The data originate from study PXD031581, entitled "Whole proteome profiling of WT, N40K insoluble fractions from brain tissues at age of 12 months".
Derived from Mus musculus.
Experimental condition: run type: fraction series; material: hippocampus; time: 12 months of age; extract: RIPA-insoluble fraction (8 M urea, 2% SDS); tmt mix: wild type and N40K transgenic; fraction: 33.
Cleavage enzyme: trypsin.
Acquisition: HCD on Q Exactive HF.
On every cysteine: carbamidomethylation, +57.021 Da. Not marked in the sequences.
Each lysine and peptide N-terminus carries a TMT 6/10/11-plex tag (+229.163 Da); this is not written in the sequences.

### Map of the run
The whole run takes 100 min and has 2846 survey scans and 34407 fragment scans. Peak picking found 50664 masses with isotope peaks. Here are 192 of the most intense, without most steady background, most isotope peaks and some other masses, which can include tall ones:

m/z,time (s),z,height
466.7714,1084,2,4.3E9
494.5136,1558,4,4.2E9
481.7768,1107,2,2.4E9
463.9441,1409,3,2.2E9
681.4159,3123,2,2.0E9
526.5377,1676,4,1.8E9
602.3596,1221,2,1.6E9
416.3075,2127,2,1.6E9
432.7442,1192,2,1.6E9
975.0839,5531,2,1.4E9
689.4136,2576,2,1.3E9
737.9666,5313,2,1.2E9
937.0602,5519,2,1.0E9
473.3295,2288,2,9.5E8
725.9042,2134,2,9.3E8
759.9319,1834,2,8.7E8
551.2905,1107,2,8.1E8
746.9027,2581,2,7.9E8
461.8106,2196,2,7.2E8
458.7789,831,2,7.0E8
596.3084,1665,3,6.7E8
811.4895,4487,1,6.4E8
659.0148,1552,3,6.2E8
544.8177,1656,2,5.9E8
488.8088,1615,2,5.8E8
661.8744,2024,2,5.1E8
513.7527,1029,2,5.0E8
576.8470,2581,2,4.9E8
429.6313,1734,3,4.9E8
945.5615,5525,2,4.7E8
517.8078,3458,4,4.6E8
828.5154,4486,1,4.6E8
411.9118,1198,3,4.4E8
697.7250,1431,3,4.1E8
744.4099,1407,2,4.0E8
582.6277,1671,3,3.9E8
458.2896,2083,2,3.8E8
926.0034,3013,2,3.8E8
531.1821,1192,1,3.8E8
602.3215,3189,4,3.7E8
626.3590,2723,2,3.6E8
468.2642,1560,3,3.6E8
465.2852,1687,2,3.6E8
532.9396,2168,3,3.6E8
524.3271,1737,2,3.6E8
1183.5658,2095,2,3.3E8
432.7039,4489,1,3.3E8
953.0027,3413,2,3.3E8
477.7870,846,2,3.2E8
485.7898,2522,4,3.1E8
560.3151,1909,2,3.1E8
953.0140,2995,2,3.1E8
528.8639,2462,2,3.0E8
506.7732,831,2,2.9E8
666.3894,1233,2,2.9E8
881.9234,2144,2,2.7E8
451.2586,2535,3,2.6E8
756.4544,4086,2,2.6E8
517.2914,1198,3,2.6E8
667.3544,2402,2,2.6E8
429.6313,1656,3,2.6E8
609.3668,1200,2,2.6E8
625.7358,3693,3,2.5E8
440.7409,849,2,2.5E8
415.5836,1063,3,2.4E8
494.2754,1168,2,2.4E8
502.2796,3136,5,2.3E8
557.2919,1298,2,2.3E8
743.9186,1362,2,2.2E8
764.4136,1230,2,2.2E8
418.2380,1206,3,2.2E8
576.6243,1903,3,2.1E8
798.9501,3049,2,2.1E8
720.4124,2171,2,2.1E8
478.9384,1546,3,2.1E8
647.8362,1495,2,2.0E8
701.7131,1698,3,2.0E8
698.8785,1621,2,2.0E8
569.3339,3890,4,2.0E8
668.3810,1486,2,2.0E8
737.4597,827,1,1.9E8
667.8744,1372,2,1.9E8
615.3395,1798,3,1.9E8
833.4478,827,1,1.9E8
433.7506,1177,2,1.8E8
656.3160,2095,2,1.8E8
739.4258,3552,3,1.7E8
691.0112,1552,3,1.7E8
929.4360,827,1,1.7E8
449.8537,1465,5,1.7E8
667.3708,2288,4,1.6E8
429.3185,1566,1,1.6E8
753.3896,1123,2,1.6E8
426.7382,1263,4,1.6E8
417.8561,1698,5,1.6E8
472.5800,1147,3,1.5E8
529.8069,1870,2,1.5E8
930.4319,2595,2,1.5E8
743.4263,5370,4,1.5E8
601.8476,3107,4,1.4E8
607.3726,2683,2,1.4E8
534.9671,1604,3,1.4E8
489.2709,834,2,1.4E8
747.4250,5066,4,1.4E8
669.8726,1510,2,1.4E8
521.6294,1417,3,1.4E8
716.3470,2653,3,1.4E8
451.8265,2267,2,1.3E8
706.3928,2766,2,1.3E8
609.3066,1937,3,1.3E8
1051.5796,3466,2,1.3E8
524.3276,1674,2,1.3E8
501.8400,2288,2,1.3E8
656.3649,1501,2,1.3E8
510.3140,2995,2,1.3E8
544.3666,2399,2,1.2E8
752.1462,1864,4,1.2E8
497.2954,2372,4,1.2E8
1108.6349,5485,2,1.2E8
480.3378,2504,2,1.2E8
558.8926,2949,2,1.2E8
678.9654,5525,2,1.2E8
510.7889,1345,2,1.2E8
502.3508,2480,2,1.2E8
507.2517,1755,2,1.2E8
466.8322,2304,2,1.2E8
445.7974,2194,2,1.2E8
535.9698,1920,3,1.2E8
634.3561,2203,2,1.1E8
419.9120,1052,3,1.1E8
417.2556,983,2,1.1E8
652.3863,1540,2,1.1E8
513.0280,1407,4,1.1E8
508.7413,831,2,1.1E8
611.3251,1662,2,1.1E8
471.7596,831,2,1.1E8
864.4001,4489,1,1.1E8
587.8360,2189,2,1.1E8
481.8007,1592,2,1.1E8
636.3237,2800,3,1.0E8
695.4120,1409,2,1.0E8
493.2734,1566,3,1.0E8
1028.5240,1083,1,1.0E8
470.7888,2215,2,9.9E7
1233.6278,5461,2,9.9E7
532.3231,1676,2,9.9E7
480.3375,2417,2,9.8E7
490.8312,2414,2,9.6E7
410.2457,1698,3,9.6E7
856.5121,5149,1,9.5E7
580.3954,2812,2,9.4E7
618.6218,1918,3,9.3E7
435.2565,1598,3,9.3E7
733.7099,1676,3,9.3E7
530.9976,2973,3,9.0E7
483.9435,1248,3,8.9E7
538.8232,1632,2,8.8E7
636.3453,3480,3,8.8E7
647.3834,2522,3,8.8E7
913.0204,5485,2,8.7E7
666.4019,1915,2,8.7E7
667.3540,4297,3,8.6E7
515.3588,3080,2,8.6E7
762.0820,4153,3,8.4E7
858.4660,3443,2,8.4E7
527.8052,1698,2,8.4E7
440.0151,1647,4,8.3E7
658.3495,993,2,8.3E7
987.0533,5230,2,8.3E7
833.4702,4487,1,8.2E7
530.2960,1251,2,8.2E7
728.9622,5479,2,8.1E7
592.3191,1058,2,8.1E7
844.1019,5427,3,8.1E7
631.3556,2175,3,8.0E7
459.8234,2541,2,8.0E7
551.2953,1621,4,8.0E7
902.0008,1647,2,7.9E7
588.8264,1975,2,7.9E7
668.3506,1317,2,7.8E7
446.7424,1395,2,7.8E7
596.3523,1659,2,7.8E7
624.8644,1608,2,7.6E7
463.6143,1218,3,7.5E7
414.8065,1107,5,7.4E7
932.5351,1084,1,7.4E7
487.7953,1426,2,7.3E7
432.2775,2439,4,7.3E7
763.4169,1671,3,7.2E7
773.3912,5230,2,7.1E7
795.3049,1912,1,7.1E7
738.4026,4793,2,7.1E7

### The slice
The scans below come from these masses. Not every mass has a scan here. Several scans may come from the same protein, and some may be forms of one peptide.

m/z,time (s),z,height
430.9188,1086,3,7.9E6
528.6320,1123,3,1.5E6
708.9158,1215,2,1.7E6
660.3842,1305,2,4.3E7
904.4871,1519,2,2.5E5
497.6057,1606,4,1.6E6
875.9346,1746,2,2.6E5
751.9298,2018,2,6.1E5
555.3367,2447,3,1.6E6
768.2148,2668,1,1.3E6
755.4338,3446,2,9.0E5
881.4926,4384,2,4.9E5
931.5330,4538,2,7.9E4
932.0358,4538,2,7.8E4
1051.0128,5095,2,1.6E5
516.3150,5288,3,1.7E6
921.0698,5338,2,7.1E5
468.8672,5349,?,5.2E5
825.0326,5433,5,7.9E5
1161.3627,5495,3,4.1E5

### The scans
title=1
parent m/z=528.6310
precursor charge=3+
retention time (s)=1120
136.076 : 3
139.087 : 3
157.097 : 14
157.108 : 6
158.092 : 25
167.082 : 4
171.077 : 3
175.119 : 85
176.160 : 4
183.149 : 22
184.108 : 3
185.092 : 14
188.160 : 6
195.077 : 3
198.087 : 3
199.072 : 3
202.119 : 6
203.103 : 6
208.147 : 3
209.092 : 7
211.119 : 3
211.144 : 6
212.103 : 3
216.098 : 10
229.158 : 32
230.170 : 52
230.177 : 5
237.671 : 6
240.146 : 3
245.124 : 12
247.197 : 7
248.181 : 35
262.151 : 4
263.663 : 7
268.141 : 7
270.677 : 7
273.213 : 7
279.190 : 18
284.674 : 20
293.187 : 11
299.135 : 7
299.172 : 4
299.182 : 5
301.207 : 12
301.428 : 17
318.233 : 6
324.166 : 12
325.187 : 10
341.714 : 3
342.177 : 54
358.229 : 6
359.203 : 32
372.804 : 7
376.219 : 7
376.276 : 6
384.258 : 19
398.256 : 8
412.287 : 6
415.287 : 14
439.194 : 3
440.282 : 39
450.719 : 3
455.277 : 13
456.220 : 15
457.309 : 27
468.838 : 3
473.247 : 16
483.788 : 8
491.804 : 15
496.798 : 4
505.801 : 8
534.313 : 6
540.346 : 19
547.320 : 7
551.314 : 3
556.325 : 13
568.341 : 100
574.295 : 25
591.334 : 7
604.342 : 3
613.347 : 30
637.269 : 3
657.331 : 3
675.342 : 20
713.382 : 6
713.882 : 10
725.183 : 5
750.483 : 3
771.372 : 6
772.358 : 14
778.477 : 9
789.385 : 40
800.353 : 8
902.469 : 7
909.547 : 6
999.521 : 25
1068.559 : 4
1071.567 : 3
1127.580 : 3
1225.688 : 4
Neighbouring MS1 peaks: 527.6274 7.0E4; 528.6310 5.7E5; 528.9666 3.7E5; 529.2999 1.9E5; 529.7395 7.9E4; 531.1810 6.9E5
Peptide: ARQPLNTTNPSR - 99%
Protein: Microtubule-associated protein 1S (Map1s, Q8C052)
Annotated peaks: b3-NH3 (568.341), y1 (175.119), y3-NH3 (342.177), cleaved tag (230.170), y7 (789.385), b2-NH3 (440.282), b2²⁺ (229.158), y3 (359.203), b9²⁺ (613.347), b2 (457.309), y5 (574.295), y1-NH3 (158.092), y9 (999.521), PL-CO internal (183.149), y6 (675.342), b3-NH3²⁺ (284.674), y4 (473.247), y4-NH3 (456.220), PS internal (185.092), y7-NH3 (772.358), PS-CO internal (157.097), b8²⁺ (556.325), b6²⁺ (455.277), b1 (301.207), y2-NH3 (245.124), b3²⁺ (293.187), PLN internal (325.187), NT internal (216.098), b5-NH3 (778.477), b7²⁺ (505.801), b5²⁺ (398.256), NPS internal (299.135), y8 (902.469), a1 (273.213), b8-H2O²⁺ (547.320), y1-H2O (157.108), y7-H2O (771.372), PL internal (211.144), b6 (909.547), TT internal (203.103), b7-H2O²⁺ (496.798), y2 (262.151), b9 (1225.688), PS-H2O internal (167.082), NP internal (212.103), y6-H2O (657.331), NT-H2O internal (198.087), b9-H2O²⁺ (604.342), y10 (1127.580), NP-CO internal (184.108), b4²⁺ (341.714)

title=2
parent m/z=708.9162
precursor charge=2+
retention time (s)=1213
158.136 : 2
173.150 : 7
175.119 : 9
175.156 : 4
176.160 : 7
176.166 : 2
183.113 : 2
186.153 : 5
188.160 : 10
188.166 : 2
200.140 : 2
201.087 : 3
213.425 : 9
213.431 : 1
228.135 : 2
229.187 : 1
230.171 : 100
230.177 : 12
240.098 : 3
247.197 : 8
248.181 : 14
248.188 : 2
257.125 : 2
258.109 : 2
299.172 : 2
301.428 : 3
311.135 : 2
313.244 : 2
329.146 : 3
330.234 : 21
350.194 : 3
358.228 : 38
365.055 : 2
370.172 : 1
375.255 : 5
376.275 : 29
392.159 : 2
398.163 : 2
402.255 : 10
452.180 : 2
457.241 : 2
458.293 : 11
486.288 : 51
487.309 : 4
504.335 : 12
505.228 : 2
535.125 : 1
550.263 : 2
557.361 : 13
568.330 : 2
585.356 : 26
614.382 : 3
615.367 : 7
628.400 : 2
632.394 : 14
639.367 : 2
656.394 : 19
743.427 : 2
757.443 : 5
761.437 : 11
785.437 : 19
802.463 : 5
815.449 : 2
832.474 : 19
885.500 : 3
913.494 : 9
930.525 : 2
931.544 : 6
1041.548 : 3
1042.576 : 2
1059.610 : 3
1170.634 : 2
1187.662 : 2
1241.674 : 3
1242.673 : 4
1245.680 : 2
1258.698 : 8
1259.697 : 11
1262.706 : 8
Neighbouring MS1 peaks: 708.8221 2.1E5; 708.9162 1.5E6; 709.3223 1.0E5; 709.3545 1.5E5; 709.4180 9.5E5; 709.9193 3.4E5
Peptide: QQVAEQQK - 99%
Protein: DENN domain-containing protein 4B (Dennd4b, Q3U1Y4)
Annotated peaks: cleaved tag (230.171), b2 (486.288), b1 (358.228), y1 (376.275), b3 (585.356), a1 (330.234), y5 (832.474), b5 (785.437), b4 (656.394), y3 (632.394), a3 (557.361), y2 (504.335), a2 (458.293), y4 (761.437), b6 (913.494), y3-NH3 (615.367), y6 (931.544), a5 (757.443), y2-NH3 (487.309), b7 (1041.548), EQ-H2O internal (240.098), y7 (1059.610), y3-H2O (614.382), a6 (885.500), AE internal (201.087), AEQ internal (329.146), AEQ-H2O internal (311.135), y4-H2O (743.427), QQ internal (257.125), b3-NH3 (568.330), QVA internal (299.172), EQ internal (258.109), y7-NH3 (1042.576), QV-CO internal (200.140), b4-NH3 (639.367), y5-NH3 (815.449), QV internal (228.135), a4 (628.400)

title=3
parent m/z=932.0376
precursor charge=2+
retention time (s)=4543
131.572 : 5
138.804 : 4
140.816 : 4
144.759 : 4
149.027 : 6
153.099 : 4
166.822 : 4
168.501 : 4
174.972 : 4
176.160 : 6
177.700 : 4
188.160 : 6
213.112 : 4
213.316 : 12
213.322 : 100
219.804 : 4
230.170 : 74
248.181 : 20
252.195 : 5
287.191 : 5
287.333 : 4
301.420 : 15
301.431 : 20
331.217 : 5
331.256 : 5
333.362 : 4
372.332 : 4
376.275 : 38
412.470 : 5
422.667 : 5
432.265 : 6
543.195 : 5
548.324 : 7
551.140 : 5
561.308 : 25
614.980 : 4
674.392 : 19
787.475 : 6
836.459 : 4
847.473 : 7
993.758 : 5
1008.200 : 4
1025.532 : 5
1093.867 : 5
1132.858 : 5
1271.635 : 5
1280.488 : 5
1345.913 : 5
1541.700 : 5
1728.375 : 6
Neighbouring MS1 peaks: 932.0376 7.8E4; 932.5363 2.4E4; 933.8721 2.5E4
Peptide: TTEILLDGEIGDK as its M+1 isotope - 99%
Protein: Paralemmin-3 (Palm3, A2TJV2)
Annotated peaks: cleaved tag (230.170), y1 (376.275), b3 (561.308), b4 (674.392), y3 (548.324), y6 (847.473), b2 (432.265), b5 (787.475), b1 (331.217)

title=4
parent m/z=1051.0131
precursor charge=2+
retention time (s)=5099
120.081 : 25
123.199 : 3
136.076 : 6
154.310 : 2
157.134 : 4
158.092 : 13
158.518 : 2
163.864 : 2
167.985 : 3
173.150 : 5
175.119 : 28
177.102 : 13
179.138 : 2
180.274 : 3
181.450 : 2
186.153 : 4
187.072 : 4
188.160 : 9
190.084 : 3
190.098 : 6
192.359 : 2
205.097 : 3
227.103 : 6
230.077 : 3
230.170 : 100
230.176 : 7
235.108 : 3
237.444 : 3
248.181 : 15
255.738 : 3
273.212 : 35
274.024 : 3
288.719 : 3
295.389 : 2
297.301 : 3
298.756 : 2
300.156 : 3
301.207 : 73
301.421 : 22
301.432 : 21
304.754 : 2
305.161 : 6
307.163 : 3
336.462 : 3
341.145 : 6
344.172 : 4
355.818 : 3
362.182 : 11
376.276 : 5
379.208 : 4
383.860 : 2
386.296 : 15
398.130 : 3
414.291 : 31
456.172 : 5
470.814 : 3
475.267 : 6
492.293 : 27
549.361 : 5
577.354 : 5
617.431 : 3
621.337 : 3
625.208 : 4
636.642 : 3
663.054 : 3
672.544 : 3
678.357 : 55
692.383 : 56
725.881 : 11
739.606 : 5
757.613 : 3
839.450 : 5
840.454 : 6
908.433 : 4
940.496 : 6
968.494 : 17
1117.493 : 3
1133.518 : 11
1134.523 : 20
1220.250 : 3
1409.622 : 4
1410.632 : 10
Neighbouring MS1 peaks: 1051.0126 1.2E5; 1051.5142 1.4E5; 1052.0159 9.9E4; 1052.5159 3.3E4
Peptide: ALYDFEPENDGELGFR - 99%
Protein: Endophilin-A2 (Sh3gl1, Q62419)
Annotated peaks: cleaved tag (230.170), b1 (301.207), b4 (692.383), y6 (678.357), a1 (273.212), b2 (414.291), y1 (175.119), y4 (492.293), imm(F) (120.081), b6 (968.494), a2 (386.296), y1-NH3 (158.092), GF-CO internal (177.102), y3-NH3 (362.182), y10 (1133.518), imm(Y) (136.076), a6 (940.496), PEN internal (341.145), y4-NH3 (475.267), EP internal (227.103), y2-NH3 (305.161), PEND internal (456.172), a3 (549.361), b3 (577.354), b5 (839.450), GE internal (187.072), y3 (379.208), y12 (1409.622), ND internal (230.077), GF internal (205.097), GEL internal (300.156), y5 (621.337)

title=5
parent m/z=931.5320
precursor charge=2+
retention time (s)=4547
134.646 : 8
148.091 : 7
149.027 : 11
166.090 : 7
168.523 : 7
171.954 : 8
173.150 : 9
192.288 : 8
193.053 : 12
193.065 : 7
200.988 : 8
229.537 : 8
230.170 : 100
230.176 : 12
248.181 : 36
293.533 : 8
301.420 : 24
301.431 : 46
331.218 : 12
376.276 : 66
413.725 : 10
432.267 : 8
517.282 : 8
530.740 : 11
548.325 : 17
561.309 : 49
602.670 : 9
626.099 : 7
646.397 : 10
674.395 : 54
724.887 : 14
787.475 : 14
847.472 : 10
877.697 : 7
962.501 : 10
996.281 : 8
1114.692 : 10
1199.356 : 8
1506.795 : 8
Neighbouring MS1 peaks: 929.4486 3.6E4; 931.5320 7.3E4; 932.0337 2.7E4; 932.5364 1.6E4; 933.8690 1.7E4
Peptide: TTEILLDGEIGDK - 99%
Protein: Paralemmin-3 (Palm3, A2TJV2)
Annotated peaks: cleaved tag (230.170), y1 (376.276), b4 (674.395), b3 (561.309), y3 (548.325), b5 (787.475), b1 (331.218), y6 (847.472), a4 (646.397), y7 (962.501), b2 (432.267)

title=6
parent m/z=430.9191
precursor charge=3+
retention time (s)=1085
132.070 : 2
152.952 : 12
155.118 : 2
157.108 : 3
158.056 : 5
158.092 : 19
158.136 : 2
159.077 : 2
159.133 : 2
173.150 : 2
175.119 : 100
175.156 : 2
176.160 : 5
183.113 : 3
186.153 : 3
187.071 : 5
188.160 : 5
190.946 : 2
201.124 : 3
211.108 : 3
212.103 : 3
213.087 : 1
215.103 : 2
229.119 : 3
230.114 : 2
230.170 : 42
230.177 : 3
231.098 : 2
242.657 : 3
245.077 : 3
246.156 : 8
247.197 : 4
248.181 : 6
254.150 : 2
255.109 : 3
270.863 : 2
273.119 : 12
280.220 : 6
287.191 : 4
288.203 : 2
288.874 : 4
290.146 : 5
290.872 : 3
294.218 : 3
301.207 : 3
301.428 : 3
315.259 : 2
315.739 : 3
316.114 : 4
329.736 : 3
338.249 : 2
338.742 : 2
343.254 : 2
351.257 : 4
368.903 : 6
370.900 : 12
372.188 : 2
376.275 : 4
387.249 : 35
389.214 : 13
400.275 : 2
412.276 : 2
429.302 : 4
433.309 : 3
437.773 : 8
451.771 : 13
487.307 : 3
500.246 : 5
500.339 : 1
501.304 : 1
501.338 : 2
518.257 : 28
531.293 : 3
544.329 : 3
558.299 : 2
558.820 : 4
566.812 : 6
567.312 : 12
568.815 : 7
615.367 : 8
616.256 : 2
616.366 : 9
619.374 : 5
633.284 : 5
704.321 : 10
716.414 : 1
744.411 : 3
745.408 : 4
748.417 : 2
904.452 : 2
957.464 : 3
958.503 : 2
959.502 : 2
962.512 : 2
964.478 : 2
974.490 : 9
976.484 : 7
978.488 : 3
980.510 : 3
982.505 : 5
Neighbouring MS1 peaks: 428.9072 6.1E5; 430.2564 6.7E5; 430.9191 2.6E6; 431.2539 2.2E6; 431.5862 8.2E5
Peptide: KAN[+0.9840]EVDR - 99%
Protein: Ribose-phosphate pyrophosphokinase 1 (Prps1, Q9D7G0) (or a close relative)
Annotated peaks: y1 (175.119), cleaved tag (230.170), b3²⁺ (387.249), y4 (518.257), y1-NH3 (158.092), b4²⁺ (451.771), y3 (389.214), y2-NH3 (273.119), y6 (704.321), y4-H2O (500.246), y5 (633.284), AN[+0.9840] internal (187.071), y2 (290.146), b6²⁺ (558.820), AN[+0.9840]E internal (316.114), N[+0.9840]E internal (245.077), EV internal (229.119), EV-CO internal (201.124), b1²⁺ (294.218), y1-H2O (157.108), b2²⁺ (329.736), EV-H2O internal (211.108), y5-NH3 (616.256), y3-NH3 (372.188), VD internal (215.103), AN[+0.9840]-CO internal (159.077), b5²⁺ (501.304)

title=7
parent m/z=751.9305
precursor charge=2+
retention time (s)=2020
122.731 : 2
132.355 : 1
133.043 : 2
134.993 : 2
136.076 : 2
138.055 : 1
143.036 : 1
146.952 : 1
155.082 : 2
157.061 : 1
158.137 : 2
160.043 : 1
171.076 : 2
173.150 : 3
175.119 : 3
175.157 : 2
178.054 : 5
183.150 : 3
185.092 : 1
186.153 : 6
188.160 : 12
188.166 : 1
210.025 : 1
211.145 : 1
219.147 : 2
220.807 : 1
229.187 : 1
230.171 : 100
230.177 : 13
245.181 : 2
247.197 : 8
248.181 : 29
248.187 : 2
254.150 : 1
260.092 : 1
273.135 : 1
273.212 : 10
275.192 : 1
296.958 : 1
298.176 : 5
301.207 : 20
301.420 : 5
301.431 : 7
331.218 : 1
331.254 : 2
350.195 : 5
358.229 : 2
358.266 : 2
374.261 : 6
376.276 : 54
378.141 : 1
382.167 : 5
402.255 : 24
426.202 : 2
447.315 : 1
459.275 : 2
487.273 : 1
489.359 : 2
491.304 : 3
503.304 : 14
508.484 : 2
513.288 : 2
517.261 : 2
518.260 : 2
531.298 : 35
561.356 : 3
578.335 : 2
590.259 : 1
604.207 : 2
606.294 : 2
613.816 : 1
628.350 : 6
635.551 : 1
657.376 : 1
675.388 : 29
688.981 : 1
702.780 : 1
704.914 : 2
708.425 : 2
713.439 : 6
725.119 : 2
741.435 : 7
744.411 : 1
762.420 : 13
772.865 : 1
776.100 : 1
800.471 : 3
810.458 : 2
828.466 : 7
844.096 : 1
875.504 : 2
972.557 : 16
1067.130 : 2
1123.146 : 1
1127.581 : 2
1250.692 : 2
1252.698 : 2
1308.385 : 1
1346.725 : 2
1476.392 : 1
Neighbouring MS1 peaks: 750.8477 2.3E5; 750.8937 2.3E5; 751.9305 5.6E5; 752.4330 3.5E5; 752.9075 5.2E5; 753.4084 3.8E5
Peptide: ATEPLSPSDK - 99%
Protein: ATP-dependent RNA helicase SUPV3L1, mitochondrial (Supv3l1, Q80YD1)
Annotated peaks: cleaved tag (230.171), y1 (376.276), b3 (531.298), y4 (675.388), b2 (402.255), b1 (301.207), y7 (972.557), a3 (503.304), y5 (762.420), a1 (273.212), b5 (741.435), b6 (828.466), b4 (628.350), a5 (713.439), a2 (374.261), PLS internal (298.176), y2 (491.304), a6 (800.471), PL-CO internal (183.150), b3-H2O (513.288), y6 (875.504), b6-H2O (810.458), y3 (578.335), b9 (1127.581), y1-H2O (358.266), SP internal (185.092), y5-H2O (744.411), PL internal (211.145), y4-H2O (657.376)

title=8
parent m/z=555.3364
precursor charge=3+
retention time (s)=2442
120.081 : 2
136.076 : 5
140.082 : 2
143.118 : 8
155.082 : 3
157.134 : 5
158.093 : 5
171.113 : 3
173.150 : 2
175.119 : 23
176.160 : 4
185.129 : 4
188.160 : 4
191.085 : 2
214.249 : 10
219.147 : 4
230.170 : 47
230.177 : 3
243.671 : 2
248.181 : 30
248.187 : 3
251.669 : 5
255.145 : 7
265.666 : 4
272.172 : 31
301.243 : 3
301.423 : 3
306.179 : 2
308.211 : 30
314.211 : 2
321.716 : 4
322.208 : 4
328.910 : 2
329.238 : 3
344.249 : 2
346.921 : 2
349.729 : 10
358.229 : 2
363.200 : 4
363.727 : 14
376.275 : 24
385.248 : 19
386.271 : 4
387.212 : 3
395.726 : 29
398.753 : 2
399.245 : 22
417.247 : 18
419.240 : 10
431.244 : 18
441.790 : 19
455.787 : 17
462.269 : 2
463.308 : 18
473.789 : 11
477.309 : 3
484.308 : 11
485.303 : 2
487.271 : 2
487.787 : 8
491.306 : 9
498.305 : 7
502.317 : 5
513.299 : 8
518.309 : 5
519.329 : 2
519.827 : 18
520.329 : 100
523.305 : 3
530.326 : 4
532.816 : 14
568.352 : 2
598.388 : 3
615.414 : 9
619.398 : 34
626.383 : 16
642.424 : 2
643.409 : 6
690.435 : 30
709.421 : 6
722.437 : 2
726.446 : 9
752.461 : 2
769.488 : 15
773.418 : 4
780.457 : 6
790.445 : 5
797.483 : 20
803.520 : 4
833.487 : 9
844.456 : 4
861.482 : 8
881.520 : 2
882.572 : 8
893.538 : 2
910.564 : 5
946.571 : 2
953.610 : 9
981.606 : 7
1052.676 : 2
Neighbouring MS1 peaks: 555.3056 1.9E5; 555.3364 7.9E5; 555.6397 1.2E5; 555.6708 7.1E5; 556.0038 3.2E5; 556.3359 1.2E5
Peptide: RGSIM[+15.9949]ALAVGSK - 99%
Protein: Collagen alpha-3(VI) chain (Col6a3, E9PWQ3)
Annotated peaks: y3 (520.329), cleaved tag (230.170), y4 (619.398), y5 (690.435), b5²⁺ (395.726), y1 (376.275), b6-CH4SO (797.483), b6²⁺ (431.244), y2 (463.308), b4-NH3 (626.383), a4 (615.414), b5-CH4SO (726.446), a6 (833.487), b6 (861.482), b7²⁺ (487.787), b3-NH3 (513.299), b8-CH4SO (981.606), b4 (643.409), b5 (790.445), b7-CH4SO (910.564), y3-H2O (502.317), y6 (803.520), b5-NH3 (773.418), b4²⁺ (322.208), b6-NH3 (844.456), b1 (386.271), b3 (530.326), b3²⁺ (265.666), b8²⁺ (523.305), b5-NH3²⁺ (387.212)

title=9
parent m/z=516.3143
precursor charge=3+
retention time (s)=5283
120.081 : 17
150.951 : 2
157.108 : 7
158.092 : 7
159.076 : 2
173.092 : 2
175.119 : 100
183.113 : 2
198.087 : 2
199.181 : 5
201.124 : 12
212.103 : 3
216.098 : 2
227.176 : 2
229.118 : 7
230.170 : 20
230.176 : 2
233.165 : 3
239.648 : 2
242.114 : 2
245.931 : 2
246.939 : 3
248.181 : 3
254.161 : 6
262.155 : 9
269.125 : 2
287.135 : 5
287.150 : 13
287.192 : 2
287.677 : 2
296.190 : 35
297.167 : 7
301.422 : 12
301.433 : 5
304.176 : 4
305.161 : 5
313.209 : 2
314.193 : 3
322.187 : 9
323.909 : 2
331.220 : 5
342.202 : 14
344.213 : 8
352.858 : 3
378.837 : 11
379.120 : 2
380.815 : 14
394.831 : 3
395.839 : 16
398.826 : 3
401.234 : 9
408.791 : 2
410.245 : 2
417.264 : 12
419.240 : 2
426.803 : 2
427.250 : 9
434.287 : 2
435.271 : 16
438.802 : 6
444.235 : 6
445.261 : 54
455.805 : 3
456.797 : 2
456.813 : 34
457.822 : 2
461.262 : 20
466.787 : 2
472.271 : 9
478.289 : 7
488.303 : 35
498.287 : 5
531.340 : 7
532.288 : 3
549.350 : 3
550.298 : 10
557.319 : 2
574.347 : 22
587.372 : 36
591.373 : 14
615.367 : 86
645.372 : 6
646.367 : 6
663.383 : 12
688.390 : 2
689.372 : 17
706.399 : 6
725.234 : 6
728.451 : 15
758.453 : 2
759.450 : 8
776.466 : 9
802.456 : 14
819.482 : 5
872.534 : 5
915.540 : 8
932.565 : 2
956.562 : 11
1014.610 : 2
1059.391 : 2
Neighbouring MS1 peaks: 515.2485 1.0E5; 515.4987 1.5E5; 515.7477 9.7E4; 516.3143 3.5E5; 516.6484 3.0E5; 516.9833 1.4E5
Peptide: GGTAVILDIFRR - 99%
Protein: N-terminal EF-hand calcium-binding protein 2 (Necab2, Q91ZP9)
Annotated peaks: y1 (175.119), b5 (615.367), b3 (445.261), a5 (587.372), y4²⁺ (296.190), y4-NH3 (574.347), y3-NH3 (461.262), cleaved tag (230.170), imm(F) (120.081), y5-NH3 (689.372), b6 (728.451), y6-NH3 (802.456), ILD internal (342.202), y4 (591.373), a3 (417.264), LD-CO internal (201.124), b8 (956.562), b3-H2O (427.250), b2 (344.213), y7-NH3 (915.540), y3 (478.289), y1-H2O (157.108), LD internal (229.118), y1-NH3 (158.092), y5 (706.399), IL-CO internal (199.181), y2 (331.220), b4-H2O (498.287), y6 (819.482), FR internal (304.176), DIFR internal (532.288), y2-NH3 (314.193), IL internal (227.176), b1 (287.192), y3²⁺ (239.648), y2-H2O (313.209), y6²⁺ (410.245), TA internal (173.092), GT internal (159.076), y8-NH3 (1014.610), y7²⁺ (466.787), y5-H2O (688.390), y7 (932.565), y4-NH3²⁺ (287.677)

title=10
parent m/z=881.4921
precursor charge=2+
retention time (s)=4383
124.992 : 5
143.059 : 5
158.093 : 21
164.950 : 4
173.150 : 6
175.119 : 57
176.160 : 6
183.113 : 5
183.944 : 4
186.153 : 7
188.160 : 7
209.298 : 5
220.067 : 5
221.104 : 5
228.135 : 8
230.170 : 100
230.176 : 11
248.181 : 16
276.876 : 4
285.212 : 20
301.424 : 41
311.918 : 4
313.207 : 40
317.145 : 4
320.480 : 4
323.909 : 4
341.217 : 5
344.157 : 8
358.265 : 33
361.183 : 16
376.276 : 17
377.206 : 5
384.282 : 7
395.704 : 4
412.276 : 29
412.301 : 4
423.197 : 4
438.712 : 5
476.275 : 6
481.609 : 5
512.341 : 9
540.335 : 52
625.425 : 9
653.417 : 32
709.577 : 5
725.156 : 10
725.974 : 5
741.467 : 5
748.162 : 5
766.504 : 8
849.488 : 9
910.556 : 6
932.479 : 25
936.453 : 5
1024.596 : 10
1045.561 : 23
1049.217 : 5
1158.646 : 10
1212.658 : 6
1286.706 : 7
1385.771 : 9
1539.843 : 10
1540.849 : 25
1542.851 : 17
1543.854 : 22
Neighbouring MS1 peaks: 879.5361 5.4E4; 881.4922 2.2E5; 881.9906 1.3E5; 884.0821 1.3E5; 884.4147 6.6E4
Peptide: M[+15.9949]VQLLGSNLSLGER - 99%
Protein: HEAT repeat-containing protein 1 (Heatr1, G3X9B1)
Annotated peaks: cleaved tag (230.170), y1 (175.119), b3-CH4SO (540.335), b4-CH4SO (653.417), b2-CH4SO (412.276), y9 (932.479), y10 (1045.561), y1-NH3 (158.093), y3 (361.183), y11 (1158.646), b8-CH4SO (1024.596), y13 (1385.771), precursor-CH4SO²⁺ (849.488), b5-CH4SO (766.504), y3-NH3 (344.157), y12 (1286.706), b2 (476.275), b7-CH4SO (910.556), VQL internal (341.217), b1 (377.206)

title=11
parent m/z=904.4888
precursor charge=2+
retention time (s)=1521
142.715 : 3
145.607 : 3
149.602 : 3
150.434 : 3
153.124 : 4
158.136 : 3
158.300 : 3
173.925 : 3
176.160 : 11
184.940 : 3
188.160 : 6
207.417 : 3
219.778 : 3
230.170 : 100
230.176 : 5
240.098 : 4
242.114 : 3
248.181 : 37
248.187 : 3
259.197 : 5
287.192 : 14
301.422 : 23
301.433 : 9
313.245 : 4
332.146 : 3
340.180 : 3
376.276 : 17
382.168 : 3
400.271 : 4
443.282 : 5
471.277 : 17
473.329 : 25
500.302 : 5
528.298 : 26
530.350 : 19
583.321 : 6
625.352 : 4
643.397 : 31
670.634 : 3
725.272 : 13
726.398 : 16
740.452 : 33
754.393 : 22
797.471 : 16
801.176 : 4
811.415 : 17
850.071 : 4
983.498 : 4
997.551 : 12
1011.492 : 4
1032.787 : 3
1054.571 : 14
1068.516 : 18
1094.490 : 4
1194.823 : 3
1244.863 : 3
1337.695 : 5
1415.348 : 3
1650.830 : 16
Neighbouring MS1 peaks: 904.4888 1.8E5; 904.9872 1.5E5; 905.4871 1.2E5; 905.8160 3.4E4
Peptide: GTPGEPGADGPP[+15.9949]GPK - 75%
Protein: Collagen alpha-3(VI) chain (Col6a3, E9PWQ3), if the peptide is right
Annotated peaks: cleaved tag (230.170), y5 (740.452), y4 (643.397), y2 (473.329), y3 (530.350), b10 (1068.516), y1 (376.276), y6 (797.471), b1 (287.192), a1 (259.197), b9 (1011.492), a9 (983.498)

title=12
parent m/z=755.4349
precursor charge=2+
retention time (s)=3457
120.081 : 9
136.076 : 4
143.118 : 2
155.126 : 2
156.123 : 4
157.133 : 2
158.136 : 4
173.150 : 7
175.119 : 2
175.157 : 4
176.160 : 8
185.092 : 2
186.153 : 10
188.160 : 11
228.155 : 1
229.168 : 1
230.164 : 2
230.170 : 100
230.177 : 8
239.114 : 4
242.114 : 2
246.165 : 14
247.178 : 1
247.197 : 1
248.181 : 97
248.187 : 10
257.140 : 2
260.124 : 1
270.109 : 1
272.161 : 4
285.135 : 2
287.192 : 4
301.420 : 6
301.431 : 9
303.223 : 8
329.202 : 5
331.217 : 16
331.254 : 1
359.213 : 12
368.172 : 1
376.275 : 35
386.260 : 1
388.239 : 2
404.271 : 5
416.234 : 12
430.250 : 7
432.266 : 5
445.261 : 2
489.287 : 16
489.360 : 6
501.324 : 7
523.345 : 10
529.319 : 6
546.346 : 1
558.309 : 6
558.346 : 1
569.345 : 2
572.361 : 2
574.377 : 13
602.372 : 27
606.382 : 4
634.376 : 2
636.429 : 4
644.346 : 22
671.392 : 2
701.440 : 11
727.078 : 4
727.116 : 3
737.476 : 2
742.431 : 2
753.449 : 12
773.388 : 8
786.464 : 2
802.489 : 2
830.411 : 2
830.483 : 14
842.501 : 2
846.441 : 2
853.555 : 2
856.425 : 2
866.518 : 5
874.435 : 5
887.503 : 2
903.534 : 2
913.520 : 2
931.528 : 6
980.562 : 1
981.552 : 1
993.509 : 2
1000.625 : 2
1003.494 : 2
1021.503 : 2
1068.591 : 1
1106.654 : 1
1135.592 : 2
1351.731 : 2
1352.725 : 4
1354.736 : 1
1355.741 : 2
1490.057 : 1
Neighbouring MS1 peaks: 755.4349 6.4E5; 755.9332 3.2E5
Peptide: EGIDETFIK - 99%
Protein: HEAT repeat-containing protein 1 (Heatr1, G3X9B1)
Annotated peaks: cleaved tag (230.170), y1 (376.275), b4 (644.346), a1 (331.217), b2 (416.234), b1 (359.213), imm(F) (120.081), b5 (773.388), a3 (501.324), y2 (489.360), b3 (529.319), b6 (874.435), y5 (866.518), y3 (636.429), a7 (993.509), a6 (846.441), a2 (388.239), b7 (1021.503), y4 (737.476), b7-H2O (1003.494), b6-H2O (856.425), y6 (981.552)

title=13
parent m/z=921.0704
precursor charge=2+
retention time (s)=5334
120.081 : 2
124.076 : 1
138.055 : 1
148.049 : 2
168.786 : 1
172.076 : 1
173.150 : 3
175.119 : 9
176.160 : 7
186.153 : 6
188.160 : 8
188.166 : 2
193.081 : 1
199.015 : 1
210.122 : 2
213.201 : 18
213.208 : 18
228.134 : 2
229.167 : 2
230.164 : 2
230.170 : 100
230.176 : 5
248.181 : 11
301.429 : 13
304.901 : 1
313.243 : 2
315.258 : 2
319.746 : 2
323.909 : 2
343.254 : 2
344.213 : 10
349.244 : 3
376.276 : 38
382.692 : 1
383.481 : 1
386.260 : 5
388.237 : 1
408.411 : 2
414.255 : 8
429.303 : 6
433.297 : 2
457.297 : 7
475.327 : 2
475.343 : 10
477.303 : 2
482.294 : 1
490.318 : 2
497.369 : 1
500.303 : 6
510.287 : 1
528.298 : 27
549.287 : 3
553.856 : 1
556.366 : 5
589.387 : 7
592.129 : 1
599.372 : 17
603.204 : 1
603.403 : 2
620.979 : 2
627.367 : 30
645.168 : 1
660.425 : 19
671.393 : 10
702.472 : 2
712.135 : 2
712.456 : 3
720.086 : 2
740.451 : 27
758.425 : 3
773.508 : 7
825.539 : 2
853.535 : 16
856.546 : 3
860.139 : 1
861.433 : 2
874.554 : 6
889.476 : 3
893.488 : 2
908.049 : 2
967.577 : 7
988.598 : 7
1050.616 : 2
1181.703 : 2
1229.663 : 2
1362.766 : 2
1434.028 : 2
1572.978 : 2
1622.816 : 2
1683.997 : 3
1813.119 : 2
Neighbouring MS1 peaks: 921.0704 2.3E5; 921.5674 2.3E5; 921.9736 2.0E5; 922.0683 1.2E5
Peptide: PSNVLINTLGQVK - 99%
Protein: Dual specificity mitogen-activated protein kinase kinase 6 (Map2k6, P70236)
Annotated peaks: cleaved tag (230.170), y1 (376.276), b4 (627.367), b3 (528.298), b5 (740.451), y4 (660.425), y9-NH3²⁺ (599.372), b6 (853.535), y2 (475.343), b2 (414.255), b7 (967.577), y5 (773.508), y7 (988.598), a3 (500.303), y6 (874.554), a2 (386.260), a5 (712.456), y6-H2O (856.546), y3 (603.403), b8-H2O (1050.616), a6 (825.539), IN internal (228.134), b9 (1181.703), b3-H2O (510.287)

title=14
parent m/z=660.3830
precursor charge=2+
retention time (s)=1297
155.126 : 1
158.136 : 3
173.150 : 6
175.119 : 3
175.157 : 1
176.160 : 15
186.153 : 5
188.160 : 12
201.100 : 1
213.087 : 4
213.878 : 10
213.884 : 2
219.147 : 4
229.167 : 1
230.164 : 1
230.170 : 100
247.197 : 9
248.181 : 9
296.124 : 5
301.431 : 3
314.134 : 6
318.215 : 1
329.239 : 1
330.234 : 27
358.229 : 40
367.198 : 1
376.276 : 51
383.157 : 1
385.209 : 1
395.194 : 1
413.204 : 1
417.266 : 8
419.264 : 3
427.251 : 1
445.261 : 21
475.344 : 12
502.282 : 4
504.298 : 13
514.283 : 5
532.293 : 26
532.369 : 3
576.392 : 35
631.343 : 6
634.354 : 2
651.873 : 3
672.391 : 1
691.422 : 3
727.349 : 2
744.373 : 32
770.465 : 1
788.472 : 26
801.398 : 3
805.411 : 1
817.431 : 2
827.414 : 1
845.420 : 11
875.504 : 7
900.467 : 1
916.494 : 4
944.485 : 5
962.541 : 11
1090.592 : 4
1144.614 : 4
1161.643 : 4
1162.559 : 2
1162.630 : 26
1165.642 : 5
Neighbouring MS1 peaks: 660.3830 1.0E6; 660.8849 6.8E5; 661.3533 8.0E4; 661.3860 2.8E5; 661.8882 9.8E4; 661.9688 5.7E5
Peptide: QSSPDTVK - 99%
Protein: Collagen alpha-3(VI) chain (Col6a3, E9PWQ3)
Annotated peaks: cleaved tag (230.170), y1 (376.276), b1 (358.229), y3 (576.392), b5 (744.373), a1 (330.234), y5 (788.472), b3 (532.293), b2 (445.261), a3 (504.298), y2 (475.344), y7 (962.541), b6 (845.420), a2 (417.266), y6 (875.504), PDT internal (314.134), PDT-H2O internal (296.124), b3-H2O (514.283), b7 (944.485), PD internal (213.087), a7 (916.494), y4 (691.422), precursor-NH3²⁺ (651.873), a6 (817.431), b5-NH3 (727.349), b2-H2O (427.251), y5-H2O (770.465), PDTV internal (413.204), b6-H2O (827.414)

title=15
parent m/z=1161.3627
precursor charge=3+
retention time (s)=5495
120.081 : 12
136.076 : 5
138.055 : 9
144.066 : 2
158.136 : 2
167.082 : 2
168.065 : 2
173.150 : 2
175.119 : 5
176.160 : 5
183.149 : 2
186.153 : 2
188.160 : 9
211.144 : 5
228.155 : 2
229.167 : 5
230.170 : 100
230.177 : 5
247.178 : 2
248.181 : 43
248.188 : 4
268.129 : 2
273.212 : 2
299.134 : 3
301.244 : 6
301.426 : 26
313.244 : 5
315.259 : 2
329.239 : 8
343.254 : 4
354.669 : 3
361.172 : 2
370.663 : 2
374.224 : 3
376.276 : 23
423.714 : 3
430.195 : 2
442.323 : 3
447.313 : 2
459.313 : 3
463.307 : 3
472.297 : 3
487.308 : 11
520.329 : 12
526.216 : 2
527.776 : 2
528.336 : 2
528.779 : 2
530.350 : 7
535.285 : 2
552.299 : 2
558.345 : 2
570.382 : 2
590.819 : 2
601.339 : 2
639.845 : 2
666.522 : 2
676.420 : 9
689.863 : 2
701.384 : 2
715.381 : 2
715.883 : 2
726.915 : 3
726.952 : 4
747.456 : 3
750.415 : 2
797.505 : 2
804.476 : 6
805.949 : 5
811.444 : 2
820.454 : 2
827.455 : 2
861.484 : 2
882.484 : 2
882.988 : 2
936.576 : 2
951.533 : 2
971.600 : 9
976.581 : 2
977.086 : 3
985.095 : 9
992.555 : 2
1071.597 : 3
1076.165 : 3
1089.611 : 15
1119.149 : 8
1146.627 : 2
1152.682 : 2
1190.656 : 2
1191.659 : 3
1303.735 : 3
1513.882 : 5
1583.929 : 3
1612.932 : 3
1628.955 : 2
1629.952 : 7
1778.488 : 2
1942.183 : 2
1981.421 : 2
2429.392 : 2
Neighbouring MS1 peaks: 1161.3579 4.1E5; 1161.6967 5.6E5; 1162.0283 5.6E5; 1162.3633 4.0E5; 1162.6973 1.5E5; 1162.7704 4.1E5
Peptide: VIQLNREELSSLKPILTPSTGAGVGSK - 99%
Protein: Collagen alpha-3(VI) chain (Col6a3, E9PWQ3)
Annotated peaks: cleaved tag (230.170), y1 (376.276), y10 (1089.611), y3 (520.329), y5 (676.420), b13²⁺ (985.095), b1 (329.239), y7 (804.476), a1 (301.244), y14 (1513.882), y12 (1303.735), b13-NH3²⁺+i (977.086), b2 (442.323), y2 (463.307), y6 (747.456), y10-H2O (1071.597), y11+i (1191.659), y9 (992.555), y11 (1190.656), b13-NH3²⁺ (976.581), b3 (570.382), b5 (797.505), b6-NH3 (936.576)

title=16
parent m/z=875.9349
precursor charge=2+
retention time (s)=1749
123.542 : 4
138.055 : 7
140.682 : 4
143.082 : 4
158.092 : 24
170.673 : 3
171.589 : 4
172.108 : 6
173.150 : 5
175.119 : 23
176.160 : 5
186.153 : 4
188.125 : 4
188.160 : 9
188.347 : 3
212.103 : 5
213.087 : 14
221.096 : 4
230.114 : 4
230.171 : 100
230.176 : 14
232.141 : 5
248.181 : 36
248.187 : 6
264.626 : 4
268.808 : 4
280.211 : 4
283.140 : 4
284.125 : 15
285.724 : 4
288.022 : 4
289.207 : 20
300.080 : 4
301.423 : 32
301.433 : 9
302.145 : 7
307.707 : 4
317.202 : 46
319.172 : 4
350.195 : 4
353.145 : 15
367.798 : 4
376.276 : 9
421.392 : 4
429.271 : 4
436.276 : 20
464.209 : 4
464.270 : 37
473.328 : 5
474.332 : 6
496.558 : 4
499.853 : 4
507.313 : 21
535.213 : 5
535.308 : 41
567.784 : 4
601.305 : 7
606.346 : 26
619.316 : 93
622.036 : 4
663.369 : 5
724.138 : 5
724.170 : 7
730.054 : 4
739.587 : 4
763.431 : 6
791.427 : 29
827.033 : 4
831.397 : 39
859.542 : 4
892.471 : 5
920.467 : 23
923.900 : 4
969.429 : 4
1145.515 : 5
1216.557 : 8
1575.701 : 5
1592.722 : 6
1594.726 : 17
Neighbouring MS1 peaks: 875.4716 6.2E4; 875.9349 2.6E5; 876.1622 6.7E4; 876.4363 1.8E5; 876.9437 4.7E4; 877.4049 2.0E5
Peptide: SFAAGQEPDASAASGR - 99%
Protein: Sentrin-specific protease 7 (Senp7, Q8BUH8)
Annotated peaks: cleaved tag (230.171), y7 (619.316), b1 (317.202), b3 (535.308), y9 (831.397), b2 (464.270), b6 (791.427), b4 (606.346), y1-NH3 (158.092), y1 (175.119), b7 (920.467), a3 (507.313), a1 (289.207), a2 (436.276), PDA internal (284.125), PD internal (213.087), y13 (1216.557), y3-NH3 (302.145), y7-H2O (601.305), a6 (763.431), b5 (663.369), a7 (892.471), ASA-H2O internal (212.103), y12 (1145.515), y2 (232.141), ASA internal (230.114), y3 (319.172), AA internal (143.082)

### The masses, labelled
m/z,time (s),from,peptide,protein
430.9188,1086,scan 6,KAN[+0.9840]EVDR,Prps1 (or a close relative)
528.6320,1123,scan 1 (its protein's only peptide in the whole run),ARQPLNTTNPSR,Map1s (rests on one peptide)
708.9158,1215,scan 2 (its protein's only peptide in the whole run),QQVAEQQK,Dennd4b (rests on one peptide)
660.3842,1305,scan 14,QSSPDTVK,Col6a3
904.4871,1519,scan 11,GTPGEPGADGPP[+15.9949]GPK (uncertain),"Col6a3, if the peptide is right"
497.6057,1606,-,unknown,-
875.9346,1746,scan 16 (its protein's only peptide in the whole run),SFAAGQEPDASAASGR,Senp7 (rests on one peptide)
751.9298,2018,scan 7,ATEPLSPSDK,Supv3l1
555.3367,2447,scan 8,RGSIM[+15.9949]ALAVGSK,Col6a3
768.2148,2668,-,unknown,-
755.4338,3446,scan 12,EGIDETFIK,Heatr1
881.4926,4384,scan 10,M[+15.9949]VQLLGSNLSLGER,Heatr1
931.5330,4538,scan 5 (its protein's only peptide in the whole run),TTEILLDGEIGDK,Palm3 (rests on one peptide)
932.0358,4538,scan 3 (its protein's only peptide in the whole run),TTEILLDGEIGDK as its M+1 isotope,Palm3 (rests on one peptide)
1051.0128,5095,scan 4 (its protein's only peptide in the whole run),ALYDFEPENDGELGFR,Sh3gl1 (rests on one peptide)
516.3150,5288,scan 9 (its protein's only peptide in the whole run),GGTAVILDIFRR,Necab2 (rests on one peptide)
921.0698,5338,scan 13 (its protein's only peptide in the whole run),PSNVLINTLGQVK,Map2k6 (rests on one peptide)
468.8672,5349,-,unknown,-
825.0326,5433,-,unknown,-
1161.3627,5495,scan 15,VIQLNREELSSLKPILTPSTGAGVGSK,Col6a3

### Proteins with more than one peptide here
- Scans 8, 14 and 15: 3 peptides of Collagen alpha-3(VI) chain (Col6a3, E9PWQ3). These scans cover residues 573-584, 1202-1228 and 1936-1943 of its 3284 residues. Scan 11 may belong here too.
- Scans 10 and 12: 2 peptides of HEAT repeat-containing protein 1 (Heatr1, G3X9B1). These scans cover residues 511-519 and 664-677 of its 2143 residues.